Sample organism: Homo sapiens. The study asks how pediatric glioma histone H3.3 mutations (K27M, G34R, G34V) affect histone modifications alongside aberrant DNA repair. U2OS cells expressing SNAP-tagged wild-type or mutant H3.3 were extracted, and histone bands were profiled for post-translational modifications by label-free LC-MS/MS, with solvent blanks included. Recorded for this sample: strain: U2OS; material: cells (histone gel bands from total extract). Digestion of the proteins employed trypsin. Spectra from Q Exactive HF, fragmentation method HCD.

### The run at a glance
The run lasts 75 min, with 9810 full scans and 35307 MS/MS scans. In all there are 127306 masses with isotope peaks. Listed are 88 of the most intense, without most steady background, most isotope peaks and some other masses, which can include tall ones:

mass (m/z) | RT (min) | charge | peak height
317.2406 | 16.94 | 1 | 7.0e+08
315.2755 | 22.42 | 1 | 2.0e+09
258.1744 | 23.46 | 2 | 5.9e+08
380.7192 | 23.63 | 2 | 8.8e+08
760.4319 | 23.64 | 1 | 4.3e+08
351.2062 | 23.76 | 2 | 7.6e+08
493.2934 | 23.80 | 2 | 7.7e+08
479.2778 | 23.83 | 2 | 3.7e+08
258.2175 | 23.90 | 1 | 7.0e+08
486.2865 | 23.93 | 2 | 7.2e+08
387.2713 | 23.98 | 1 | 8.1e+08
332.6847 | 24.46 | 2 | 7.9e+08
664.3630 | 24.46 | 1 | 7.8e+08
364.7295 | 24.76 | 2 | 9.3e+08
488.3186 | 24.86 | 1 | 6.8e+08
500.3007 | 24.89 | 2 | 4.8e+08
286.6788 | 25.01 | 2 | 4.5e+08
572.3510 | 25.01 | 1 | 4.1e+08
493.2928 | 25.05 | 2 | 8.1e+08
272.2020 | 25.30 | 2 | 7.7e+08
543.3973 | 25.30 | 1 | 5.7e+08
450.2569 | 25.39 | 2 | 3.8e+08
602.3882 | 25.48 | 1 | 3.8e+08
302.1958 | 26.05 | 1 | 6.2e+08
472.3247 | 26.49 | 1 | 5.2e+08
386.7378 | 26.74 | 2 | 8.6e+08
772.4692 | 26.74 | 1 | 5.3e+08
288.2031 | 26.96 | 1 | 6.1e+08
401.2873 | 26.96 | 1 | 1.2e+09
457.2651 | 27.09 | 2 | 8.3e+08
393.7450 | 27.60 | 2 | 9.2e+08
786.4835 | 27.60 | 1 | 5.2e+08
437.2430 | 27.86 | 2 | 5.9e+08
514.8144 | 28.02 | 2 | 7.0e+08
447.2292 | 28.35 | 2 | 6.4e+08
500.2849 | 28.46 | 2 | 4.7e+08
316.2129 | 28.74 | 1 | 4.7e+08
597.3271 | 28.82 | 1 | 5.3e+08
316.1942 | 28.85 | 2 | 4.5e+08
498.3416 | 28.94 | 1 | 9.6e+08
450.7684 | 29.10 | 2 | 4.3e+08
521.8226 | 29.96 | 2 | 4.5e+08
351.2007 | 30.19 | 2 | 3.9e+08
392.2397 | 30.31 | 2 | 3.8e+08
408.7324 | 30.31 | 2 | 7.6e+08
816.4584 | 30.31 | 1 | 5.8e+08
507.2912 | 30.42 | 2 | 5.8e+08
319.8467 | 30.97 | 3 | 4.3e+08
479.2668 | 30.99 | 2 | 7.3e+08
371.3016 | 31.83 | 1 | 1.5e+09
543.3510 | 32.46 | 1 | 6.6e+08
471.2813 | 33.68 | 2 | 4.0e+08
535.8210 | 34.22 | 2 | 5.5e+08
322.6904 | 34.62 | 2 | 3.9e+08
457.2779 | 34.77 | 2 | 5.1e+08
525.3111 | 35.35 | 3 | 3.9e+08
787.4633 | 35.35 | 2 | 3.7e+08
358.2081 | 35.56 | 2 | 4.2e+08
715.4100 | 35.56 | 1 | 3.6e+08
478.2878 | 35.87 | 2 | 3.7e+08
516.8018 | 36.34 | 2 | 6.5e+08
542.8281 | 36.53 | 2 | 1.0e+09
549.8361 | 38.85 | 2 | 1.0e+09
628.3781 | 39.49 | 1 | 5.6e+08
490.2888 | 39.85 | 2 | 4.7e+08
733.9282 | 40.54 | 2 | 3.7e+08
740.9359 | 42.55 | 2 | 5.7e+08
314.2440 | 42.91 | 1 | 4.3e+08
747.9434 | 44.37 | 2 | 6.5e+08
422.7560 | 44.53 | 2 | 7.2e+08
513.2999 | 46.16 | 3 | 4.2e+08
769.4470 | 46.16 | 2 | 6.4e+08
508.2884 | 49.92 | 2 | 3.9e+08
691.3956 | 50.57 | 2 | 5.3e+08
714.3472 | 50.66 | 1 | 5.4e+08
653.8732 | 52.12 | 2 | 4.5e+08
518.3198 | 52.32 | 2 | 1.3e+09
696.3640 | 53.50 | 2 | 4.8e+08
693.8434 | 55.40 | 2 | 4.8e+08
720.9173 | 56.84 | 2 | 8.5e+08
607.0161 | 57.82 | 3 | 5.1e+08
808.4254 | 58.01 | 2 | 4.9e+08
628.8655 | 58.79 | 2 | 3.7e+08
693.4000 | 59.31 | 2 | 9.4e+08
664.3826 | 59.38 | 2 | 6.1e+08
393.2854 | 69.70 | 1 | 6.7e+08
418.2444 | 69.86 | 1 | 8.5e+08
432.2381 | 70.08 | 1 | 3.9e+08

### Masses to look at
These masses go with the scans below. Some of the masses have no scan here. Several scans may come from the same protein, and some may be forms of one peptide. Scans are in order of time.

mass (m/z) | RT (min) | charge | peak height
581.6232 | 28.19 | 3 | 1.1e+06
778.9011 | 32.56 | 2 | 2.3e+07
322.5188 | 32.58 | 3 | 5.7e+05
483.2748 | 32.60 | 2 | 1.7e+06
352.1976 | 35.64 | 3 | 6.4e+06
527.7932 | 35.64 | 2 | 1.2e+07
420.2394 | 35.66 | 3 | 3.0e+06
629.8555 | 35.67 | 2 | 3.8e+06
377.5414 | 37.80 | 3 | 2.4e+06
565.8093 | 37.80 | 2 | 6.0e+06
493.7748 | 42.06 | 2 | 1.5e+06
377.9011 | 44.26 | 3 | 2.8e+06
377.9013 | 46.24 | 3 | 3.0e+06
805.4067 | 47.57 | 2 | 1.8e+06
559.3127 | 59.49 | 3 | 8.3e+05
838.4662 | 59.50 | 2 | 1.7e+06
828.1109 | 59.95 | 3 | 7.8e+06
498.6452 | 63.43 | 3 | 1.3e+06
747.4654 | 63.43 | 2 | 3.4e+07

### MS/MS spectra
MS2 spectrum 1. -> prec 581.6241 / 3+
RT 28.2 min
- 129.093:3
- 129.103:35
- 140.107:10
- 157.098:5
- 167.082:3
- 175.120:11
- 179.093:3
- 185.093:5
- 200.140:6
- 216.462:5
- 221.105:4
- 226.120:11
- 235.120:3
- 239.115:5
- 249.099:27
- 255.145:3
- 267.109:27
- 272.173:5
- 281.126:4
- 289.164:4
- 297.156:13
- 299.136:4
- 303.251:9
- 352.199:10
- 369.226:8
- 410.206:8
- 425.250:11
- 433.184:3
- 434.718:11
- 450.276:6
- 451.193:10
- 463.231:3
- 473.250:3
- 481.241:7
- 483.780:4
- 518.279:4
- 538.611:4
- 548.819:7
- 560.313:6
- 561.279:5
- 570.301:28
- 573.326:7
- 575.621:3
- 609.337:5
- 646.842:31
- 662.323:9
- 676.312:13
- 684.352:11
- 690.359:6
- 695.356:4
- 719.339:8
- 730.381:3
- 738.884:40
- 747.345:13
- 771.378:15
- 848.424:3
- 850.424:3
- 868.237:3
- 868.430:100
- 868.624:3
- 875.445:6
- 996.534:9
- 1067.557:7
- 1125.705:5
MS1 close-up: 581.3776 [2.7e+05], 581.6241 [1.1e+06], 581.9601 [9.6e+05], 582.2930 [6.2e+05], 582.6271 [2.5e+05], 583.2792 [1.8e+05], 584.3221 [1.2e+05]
Ions assigned: 175.120 (y1), 272.173 (y2), 473.250 (y4), 570.301 (y5), 684.352 (y6), 771.378 (y7), 868.430 (y8), 434.718 (y8++), 996.534 (y9), 1067.557 (y10), 646.842 (y12++), 690.359 (y13++), 738.884 (y14++), 538.611 (y15+++), 267.109 (b2), 451.193 (b4), 676.312 (b6), 747.345 (b7), 875.445 (b8), 255.145 (y2-NH3), 850.424 (y8-H2O), 730.381 (y14-NH3++), 249.099 (b2-H2O), 433.184 (b4-H2O), 239.115 (a2), 575.621 (precursor-H2O+++), 157.098 (int(PS-CO)), 167.082 (int(PS-H2O)), 185.093 (int(PS)), 200.140 (int(AK)), 226.120 (int(PQ)), 235.120 (int(HP)), 281.126 (int(PSN-H2O)), 297.156 (int(PQA)), 299.136 (int(PSN)), 410.206 (int(PSPQ)), 425.250 (int(PQAK)), 481.241 (int(PSPQA)), 609.337 (int(PSPQAK))
Sequences that fit:
1. [Acetyl]-SHPSPQAKPSNPSNPR	0.99
Source protein: Peptidyl-prolyl cis-trans isomerase D (PPID, Q08752)

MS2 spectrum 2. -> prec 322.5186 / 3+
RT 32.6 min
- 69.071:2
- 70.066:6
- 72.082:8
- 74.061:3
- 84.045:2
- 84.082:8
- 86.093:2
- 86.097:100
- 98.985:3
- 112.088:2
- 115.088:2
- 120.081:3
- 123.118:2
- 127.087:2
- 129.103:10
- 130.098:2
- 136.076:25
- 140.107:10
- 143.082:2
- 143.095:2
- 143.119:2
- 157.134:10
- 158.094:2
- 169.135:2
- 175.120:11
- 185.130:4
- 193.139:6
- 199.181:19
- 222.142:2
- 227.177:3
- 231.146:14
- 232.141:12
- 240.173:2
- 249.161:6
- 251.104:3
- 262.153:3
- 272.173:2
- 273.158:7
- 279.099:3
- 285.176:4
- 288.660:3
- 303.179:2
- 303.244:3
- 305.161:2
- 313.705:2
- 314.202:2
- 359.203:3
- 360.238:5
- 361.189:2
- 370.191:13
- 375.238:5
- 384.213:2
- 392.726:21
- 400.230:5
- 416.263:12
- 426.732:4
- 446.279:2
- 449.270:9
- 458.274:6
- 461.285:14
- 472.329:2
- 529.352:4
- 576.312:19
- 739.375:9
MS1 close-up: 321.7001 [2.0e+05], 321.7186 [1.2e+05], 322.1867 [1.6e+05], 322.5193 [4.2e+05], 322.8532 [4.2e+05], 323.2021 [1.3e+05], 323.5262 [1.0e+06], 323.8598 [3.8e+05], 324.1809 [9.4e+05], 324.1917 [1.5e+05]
Ions assigned: 175.120 (y1), 232.141 (y2), 360.238 (y3), 461.285 (y4), 231.146 (y4++), 576.312 (y5), 288.660 (y5++), 739.375 (y6), 370.191 (y6++), 426.732 (y7++), 227.177 (b2), 158.094 (y1-NH3), 222.142 (y4-H2O++), 361.189 (y6-H2O++), 199.181 (a2), 251.104 (int(YD-CO)), 279.099 (int(YD)), 74.061 (imm. T), 84.082 (imm. K-NH3), 86.097 (imm. L/I), 112.088 (imm. R-NH3), 136.076 (imm. Y)
Sequences that fit:
1. LIYDTKGR	0.99
Source protein: Small ribosomal subunit protein eS4, X isoform (RPS4X, P62701)

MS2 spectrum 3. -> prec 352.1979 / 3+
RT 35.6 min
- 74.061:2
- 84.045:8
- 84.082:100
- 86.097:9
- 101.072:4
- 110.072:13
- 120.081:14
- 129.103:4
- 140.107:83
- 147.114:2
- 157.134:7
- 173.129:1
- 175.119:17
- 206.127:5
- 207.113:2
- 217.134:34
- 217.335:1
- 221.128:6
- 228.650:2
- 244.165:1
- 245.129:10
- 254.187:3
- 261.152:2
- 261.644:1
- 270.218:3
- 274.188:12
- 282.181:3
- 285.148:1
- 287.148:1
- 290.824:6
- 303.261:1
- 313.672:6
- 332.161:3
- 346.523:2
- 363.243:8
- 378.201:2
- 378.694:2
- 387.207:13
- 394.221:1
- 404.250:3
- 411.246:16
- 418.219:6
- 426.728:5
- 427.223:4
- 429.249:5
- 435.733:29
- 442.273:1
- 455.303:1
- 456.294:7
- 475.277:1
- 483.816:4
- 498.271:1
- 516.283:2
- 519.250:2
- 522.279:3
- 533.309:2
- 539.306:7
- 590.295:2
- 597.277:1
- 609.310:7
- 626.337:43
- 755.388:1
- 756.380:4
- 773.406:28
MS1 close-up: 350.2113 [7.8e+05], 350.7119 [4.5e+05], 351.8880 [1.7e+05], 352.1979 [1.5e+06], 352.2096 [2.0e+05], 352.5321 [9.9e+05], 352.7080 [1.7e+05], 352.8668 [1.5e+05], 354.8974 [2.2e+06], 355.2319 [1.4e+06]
Ions assigned: 175.119 (y1), 274.188 (y2), 411.246 (y3), 206.127 (y3++), 626.337 (y5), 313.672 (y5++), 429.249 (b4), 394.221 (y3-NH3), 609.310 (y5-NH3), 74.061 (a1), 346.523 (precursor-NH3+++), 84.045 (imm. Q-NH3), 84.082 (imm. K-NH3), 101.072 (imm. Q), 110.072 (imm. H)
Sequences that fit:
1. TQKATNHVR	0.95
Source protein: Tetratricopeptide repeat protein 21A (TTC21A, Q8NDW8)

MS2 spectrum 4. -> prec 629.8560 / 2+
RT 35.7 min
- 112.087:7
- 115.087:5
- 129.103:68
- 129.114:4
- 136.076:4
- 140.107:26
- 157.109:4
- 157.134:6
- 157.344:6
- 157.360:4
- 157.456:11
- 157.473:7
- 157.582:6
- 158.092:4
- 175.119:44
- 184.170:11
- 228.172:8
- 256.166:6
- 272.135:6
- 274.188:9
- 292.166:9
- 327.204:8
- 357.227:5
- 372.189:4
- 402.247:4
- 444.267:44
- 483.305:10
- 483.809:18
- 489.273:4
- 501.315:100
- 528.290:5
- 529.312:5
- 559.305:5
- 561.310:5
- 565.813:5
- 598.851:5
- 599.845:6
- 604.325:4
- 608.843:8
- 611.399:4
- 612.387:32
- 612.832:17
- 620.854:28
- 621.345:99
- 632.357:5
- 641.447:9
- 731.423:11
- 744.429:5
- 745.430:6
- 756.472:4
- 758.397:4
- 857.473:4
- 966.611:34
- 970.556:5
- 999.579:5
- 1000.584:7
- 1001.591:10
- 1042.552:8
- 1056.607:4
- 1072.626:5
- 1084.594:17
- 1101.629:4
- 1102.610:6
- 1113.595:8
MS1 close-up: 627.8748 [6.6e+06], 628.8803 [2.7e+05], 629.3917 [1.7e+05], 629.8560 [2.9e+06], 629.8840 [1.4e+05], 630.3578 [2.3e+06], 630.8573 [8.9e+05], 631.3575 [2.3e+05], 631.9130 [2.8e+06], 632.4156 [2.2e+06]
Ions assigned: 175.119 (y1), 402.247 (y3), 501.315 (y4), 632.357 (y5), 731.423 (y6), 444.267 (y7++), 565.813 (y10++), 372.189 (b4), 528.290 (b5), 758.397 (b7), 857.473 (b8), 970.556 (b9), 1084.594 (b10), 157.109 (y1-H2O), 158.092 (y1-NH3), 272.135 (y2-NH3), 483.305 (y4-H2O), 1042.552 (y9-NH3), 1113.595 (y10-NH3), 1056.607 (a10), 620.854 (precursor-H2O++), 621.345 (precursor-NH3++), 327.204 (int(VLN)), 112.087 (imm. R-NH3), 129.114 (imm. R)
Sequences that fit:
1. KAGDRVMVLNR	0.99
Source protein: Synaptic vesicle membrane protein VAT-1 homolog (VAT1, Q99536)

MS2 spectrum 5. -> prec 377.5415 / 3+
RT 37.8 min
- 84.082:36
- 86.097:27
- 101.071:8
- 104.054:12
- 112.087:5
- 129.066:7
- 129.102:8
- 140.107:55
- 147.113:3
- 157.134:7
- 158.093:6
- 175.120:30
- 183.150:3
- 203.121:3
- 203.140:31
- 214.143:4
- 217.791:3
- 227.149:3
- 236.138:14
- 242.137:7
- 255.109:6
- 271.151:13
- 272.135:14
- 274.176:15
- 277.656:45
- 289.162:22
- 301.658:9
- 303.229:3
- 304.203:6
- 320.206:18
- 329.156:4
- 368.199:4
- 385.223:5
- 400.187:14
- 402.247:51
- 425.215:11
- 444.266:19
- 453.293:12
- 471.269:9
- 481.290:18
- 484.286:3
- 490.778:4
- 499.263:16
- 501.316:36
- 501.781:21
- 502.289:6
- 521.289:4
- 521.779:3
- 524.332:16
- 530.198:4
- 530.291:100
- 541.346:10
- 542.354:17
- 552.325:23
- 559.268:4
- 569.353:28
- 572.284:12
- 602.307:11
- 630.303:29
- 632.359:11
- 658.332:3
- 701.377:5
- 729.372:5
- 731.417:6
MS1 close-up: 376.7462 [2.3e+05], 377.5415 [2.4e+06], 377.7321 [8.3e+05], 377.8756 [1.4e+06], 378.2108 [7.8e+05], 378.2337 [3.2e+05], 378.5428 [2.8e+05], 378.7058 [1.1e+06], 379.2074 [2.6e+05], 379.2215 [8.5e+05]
Against scan 4, the neutral mass is about 128.09 Da lighter. The peaks in common include scan 4's y1, y3, y4, y5, y6 and y7++. Moved by the same mass: that scan's b7 to 630.303 (b6 here), b8 to 729.372 (b7 here).
Ions assigned: 175.120 (y1), 289.162 (y2), 402.247 (y3), 501.316 (y4), 632.359 (y5), 731.417 (y6), 444.266 (y7++), 501.781 (y8++), 530.291 (y9++), 129.066 (b2), 499.263 (b5), 630.303 (b6), 729.372 (b7), 158.093 (y1-NH3), 271.151 (y2-H2O), 272.135 (y2-NH3), 385.223 (y3-NH3), 484.286 (y4-NH3), 521.289 (y9-H2O++), 521.779 (y9-NH3++), 101.071 (a2), 471.269 (a5), 602.307 (a6), 701.377 (a7), 329.156 (int(GDR)), 86.097 (imm. L/I), 104.054 (imm. M), 112.087 (imm. R-NH3)
Sequences that fit:
1. AGDRVMVLNR	0.99
Source protein: Synaptic vesicle membrane protein VAT-1 homolog (VAT1, Q99536)

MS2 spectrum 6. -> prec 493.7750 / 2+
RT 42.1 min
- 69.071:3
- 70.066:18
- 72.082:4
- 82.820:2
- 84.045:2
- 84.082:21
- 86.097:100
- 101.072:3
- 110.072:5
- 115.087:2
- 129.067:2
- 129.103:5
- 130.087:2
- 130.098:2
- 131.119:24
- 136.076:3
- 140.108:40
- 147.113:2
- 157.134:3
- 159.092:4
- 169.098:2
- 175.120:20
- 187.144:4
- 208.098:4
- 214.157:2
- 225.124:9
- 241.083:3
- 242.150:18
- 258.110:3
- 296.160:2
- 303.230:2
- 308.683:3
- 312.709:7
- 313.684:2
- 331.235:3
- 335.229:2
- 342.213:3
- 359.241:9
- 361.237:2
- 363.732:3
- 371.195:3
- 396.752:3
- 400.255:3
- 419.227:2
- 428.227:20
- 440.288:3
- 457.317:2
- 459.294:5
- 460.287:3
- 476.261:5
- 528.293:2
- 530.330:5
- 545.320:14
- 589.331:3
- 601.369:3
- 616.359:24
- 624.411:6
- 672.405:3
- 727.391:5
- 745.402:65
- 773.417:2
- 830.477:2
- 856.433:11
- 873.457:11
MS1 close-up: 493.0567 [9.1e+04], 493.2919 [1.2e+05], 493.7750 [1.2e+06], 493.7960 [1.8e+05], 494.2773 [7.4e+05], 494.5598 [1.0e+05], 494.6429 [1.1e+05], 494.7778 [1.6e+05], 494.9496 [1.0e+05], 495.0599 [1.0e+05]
Ions assigned: 175.120 (y1), 359.241 (y2), 545.320 (y3), 616.359 (y4), 308.683 (y4++), 745.402 (y5), 873.457 (y6), 242.150 (b2), 371.195 (b3), 342.213 (y2-NH3), 528.293 (y3-NH3), 727.391 (y5-H2O), 856.433 (y6-NH3), 428.227 (y6-H2O++), 225.124 (b2-NH3), 214.157 (a2), 258.110 (int(QE)), 84.045 (imm. E-H2O), 86.097 (imm. L/I), 101.072 (imm. Q), 159.092 (imm. W)
Sequences that fit:
1. IQEAWK[Propionyl]R	0.90
Source protein: Sideroflexin-4 (SFXN4, Q6P4A7)

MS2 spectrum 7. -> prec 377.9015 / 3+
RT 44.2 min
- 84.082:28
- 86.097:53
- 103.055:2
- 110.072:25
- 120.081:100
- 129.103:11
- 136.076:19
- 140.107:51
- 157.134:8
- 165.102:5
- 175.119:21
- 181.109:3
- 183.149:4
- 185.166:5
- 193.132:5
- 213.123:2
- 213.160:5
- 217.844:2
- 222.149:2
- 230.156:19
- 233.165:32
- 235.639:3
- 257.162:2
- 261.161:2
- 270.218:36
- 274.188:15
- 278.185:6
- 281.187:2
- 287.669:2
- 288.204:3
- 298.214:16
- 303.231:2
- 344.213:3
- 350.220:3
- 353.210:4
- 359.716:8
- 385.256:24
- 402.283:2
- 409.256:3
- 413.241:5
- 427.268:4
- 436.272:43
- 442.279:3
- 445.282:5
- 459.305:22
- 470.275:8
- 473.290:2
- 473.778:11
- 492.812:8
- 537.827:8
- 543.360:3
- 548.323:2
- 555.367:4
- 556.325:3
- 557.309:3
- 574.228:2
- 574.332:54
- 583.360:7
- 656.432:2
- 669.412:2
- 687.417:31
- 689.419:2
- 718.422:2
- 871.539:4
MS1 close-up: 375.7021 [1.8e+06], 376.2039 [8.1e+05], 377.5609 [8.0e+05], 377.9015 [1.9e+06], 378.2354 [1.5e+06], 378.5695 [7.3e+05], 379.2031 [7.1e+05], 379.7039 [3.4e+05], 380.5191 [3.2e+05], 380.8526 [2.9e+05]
Ions assigned: 175.119 (y1), 274.188 (y2), 402.283 (y3), 459.305 (y4), 230.156 (y4++), 574.332 (y5), 287.669 (y5++), 687.417 (y6), 344.213 (y6++), 871.539 (y7), 436.272 (y7++), 492.812 (y8++), 261.161 (b2), 445.282 (b3), 257.162 (y2-NH3), 385.256 (y3-NH3), 193.132 (y3-NH3++), 442.279 (y4-NH3), 556.325 (y5-H2O), 557.309 (y5-NH3), 669.412 (y6-H2O), 427.268 (b3-H2O), 233.165 (a2), 270.218 (int(IK[Propionyl]-CO)), 298.214 (int(IK[Propionyl])), 413.241 (int(K[Propionyl]ID)), 84.082 (imm. K-NH3), 86.097 (imm. L/I), 120.081 (imm. F)
Sequences that fit:
1. FIK[Propionyl]IDGKVR	0.60
2. FLK[Propionyl]IDGKVR	0.30
These differ only by I and L, which have the same mass.
Source protein: Small ribosomal subunit protein eS4, X isoform (RPS4X, P62701) (or a close relative)

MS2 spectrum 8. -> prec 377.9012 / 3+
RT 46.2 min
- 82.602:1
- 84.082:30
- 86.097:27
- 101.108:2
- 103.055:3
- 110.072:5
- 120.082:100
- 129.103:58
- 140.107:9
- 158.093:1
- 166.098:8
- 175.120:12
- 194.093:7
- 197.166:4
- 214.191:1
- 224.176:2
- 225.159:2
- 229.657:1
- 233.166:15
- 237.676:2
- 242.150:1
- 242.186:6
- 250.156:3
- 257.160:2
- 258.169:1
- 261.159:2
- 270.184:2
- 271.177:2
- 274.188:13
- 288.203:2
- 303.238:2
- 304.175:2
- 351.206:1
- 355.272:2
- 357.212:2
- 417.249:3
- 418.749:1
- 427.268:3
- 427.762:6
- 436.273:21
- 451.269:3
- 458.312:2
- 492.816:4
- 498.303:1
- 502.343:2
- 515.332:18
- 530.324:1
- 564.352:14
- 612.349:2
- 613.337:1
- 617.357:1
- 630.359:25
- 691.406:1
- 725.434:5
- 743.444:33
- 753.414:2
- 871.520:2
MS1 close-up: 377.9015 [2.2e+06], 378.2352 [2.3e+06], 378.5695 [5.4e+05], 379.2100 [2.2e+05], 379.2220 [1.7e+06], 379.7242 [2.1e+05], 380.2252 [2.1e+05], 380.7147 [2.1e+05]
Ions assigned: 175.120 (y1), 274.188 (y2), 458.312 (y3), 229.657 (y3++), 515.332 (y4), 258.169 (y4++), 630.359 (y5), 743.444 (y6), 436.273 (y7++), 492.816 (y8++), 261.159 (b2), 502.343 (b4), 158.093 (y1-NH3), 257.160 (y2-NH3), 498.303 (y4-NH3), 612.349 (y5-H2O), 613.337 (y5-NH3), 725.434 (y6-H2O), 427.268 (y7-H2O++), 427.762 (y7-NH3++), 233.166 (a2), 214.191 (int(IK-CO)), 242.150 (int(GK[Propionyl])), 242.186 (int(IK)), 355.272 (int(IKI)), 357.212 (int(KID)), 84.082 (imm. K-NH3), 86.097 (imm. L/I), 101.108 (imm. K), 120.082 (imm. F)
Sequences that fit:
1. FIKIDGK[Propionyl]VR	0.60
2. FLKIDGK[Propionyl]VR	0.30
These differ only by I and L, which have the same mass.
Source protein: Small ribosomal subunit protein eS4, X isoform (RPS4X, P62701) (or a close relative)

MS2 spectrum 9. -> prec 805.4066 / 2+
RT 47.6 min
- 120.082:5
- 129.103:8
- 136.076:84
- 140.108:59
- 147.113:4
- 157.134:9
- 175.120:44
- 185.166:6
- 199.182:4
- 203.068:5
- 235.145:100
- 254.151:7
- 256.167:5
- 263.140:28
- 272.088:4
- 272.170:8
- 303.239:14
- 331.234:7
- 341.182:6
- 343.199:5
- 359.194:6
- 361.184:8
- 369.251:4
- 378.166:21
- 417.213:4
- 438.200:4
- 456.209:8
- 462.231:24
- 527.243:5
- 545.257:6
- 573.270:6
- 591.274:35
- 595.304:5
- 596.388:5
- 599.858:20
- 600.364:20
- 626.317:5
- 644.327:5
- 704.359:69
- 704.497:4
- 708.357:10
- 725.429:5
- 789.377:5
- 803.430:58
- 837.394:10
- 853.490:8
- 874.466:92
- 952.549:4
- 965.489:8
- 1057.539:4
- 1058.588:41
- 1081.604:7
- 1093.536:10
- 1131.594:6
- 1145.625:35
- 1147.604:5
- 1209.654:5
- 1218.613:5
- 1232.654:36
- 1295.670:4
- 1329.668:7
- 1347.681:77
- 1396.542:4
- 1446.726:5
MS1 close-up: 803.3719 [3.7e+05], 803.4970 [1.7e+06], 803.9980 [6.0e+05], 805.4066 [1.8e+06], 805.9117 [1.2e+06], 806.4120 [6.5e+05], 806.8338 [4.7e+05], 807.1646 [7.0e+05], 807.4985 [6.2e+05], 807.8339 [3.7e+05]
Ions assigned: 175.120 (y1), 361.184 (y3), 462.231 (y4), 591.274 (y5), 704.359 (y6), 803.430 (y7), 874.466 (y8), 1058.588 (y9), 1145.625 (y10), 1232.654 (y11), 1347.681 (y12), 263.140 (b2), 378.166 (b3), 573.270 (y5-H2O), 1329.668 (y12-H2O), 789.377 (b7-H2O), 235.145 (a2), 203.068 (int(DS)), 256.167 (int(K[Propionyl]A)), 341.182 (int(SSK[Propionyl]-H2O)), 343.199 (int(SK[Propionyl]A)), 359.194 (int(SSK[Propionyl])), 136.076 (imm. Y)
Sequences that fit:
1. YVDSSK[Propionyl]AVIETADR	0.90
Source protein: Peptidyl-prolyl cis-trans isomerase D (PPID, Q08752)

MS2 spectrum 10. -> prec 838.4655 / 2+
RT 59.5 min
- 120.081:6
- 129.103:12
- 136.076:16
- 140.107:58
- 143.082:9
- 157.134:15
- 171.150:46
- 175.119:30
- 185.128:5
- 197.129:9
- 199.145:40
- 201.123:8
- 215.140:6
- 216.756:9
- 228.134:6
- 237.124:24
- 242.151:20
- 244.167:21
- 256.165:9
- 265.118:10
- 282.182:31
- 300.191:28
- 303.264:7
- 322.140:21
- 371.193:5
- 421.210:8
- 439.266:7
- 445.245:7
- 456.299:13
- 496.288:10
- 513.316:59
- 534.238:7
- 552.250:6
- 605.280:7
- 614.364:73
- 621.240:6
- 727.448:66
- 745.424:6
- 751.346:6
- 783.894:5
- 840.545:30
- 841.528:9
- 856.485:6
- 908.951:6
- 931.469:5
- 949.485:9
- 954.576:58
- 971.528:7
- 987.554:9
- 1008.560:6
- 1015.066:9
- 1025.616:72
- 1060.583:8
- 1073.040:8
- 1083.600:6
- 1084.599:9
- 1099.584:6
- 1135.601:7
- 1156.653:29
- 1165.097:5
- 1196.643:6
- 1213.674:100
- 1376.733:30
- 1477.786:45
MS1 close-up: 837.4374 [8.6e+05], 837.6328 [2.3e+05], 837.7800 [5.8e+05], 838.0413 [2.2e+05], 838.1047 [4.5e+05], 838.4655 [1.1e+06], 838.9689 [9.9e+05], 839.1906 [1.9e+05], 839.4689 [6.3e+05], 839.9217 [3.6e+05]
Ions assigned: 175.119 (y1), 456.299 (y3), 513.316 (y4), 614.364 (y5), 727.448 (y6), 954.576 (y8), 1025.616 (y9), 1156.653 (y10), 1213.674 (y11), 1376.733 (y12), 1477.786 (y13), 199.145 (b2), 300.191 (b3), 949.485 (b9), 439.266 (y3-NH3), 496.288 (y4-NH3), 1196.643 (y11-NH3), 282.182 (b3-H2O), 445.245 (b4-H2O), 931.469 (b9-H2O), 171.150 (a2), 197.129 (int(LT-H2O)), 201.123 (int(VT)), 215.140 (int(LT)), 228.134 (int(NL)), 237.124 (int(TY-CO)), 265.118 (int(TY)), 322.140 (int(TYG)), 421.210 (int(VTYG)), 136.076 (imm. Y)
Sequences that fit:
1. VVTYGMANLLTGPK[Propionyl]R	0.90
Source protein: Synaptic vesicle membrane protein VAT-1 homolog (VAT1, Q99536)

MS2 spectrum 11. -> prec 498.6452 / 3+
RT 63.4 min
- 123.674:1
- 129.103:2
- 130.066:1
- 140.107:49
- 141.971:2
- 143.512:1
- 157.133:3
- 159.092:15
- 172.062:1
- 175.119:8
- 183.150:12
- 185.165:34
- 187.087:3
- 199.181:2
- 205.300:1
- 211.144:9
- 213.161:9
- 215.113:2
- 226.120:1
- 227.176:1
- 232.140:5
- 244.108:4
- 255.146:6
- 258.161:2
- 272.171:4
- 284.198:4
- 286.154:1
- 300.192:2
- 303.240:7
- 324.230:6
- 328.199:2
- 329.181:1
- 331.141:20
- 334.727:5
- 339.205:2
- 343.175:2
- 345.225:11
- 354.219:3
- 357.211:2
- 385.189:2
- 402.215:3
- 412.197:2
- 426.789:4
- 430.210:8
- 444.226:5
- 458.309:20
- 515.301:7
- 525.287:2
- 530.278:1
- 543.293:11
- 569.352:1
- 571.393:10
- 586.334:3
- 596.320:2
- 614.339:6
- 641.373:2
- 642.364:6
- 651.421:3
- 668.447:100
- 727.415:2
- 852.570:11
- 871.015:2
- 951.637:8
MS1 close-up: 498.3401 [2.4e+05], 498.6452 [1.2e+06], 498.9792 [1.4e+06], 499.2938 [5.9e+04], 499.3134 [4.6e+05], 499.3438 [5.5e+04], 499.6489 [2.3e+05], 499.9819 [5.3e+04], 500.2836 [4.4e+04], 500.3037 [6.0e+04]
Ions assigned: 175.119 (y1), 232.140 (y2), 345.225 (y3), 458.309 (y4), 571.393 (y5), 668.447 (y6), 334.727 (y6++), 852.570 (y7), 426.789 (y7++), 951.637 (y8), 213.161 (b2), 300.192 (b3), 357.211 (b4), 543.293 (b5), 642.364 (b6), 215.113 (y2-NH3), 328.199 (y3-NH3), 651.421 (y6-NH3), 339.205 (b4-H2O), 525.287 (b5-H2O), 185.165 (a2), 515.301 (a5), 183.150 (int(PI-CO)), 199.181 (int(II-CO)), 211.144 (int(PI)), 227.176 (int(II)), 244.108 (int(GW)), 258.161 (int(WV-CO)), 284.198 (int(VK[Propionyl])), 286.154 (int(WV)), 324.230 (int(PII)), 331.141 (int(SGW)), 343.175 (int(GWV)), 430.210 (int(VSGW)), 159.092 (imm. W)
Sequences that fit:
1. LVSGWVK[Propionyl]PIIIGR	0.90
Source protein: Isocitrate dehydrogenase [NADP] cytoplasmic (IDH1, O75874)

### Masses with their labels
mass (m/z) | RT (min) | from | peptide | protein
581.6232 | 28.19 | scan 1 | [Acetyl]-SHPSPQAKPSNPSNPR | PPID
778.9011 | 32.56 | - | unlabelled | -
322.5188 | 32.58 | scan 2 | LIYDTKGR | RPS4X
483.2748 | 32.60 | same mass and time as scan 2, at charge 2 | LIYDTKGR | RPS4X
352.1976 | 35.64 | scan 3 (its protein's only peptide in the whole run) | TQKATNHVR | TTC21A (rests on one peptide)
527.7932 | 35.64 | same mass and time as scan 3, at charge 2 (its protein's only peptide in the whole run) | TQKATNHVR | TTC21A (rests on one peptide)
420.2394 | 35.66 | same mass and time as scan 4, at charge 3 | KAGDRVMVLNR | VAT1
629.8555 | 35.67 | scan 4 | KAGDRVMVLNR | VAT1
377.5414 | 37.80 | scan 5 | AGDRVMVLNR | VAT1
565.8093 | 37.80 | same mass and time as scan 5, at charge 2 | AGDRVMVLNR | VAT1
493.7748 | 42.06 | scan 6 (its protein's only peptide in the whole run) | IQEAWK[Propionyl]R | SFXN4 (rests on one peptide)
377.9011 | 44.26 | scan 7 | FIK[Propionyl]IDGKVR (I or L uncertain) | RPS4X (or a close relative)
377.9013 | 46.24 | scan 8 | FIKIDGK[Propionyl]VR (I or L uncertain) | RPS4X (or a close relative)
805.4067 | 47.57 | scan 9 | YVDSSK[Propionyl]AVIETADR | PPID
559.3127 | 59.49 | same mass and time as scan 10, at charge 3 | VVTYGMANLLTGPK[Propionyl]R | VAT1
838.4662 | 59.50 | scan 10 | VVTYGMANLLTGPK[Propionyl]R | VAT1
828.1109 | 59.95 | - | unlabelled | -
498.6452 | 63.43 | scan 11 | LVSGWVK[Propionyl]PIIIGR | IDH1
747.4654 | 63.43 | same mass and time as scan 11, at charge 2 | LVSGWVK[Propionyl]PIIIGR | IDH1

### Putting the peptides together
- Scans 1 and 9: 2 peptides of Peptidyl-prolyl cis-trans isomerase D (PPID, Q08752). These scans cover residues 2-17 and 252-265 of its 370 residues.
- Scans 2, 7 and 8: 2 peptides of Small ribosomal subunit protein eS4, X isoform (RPS4X, P62701). These scans cover residues 69-77 and 101-108 of its 263 residues. 1 of the peptides could also come from a close relative.
- Scans 4, 5 and 10: 3 peptides of Synaptic vesicle membrane protein VAT-1 homolog (VAT1, Q99536). These scans cover residues 129-139 and 282-296 of its 393 residues.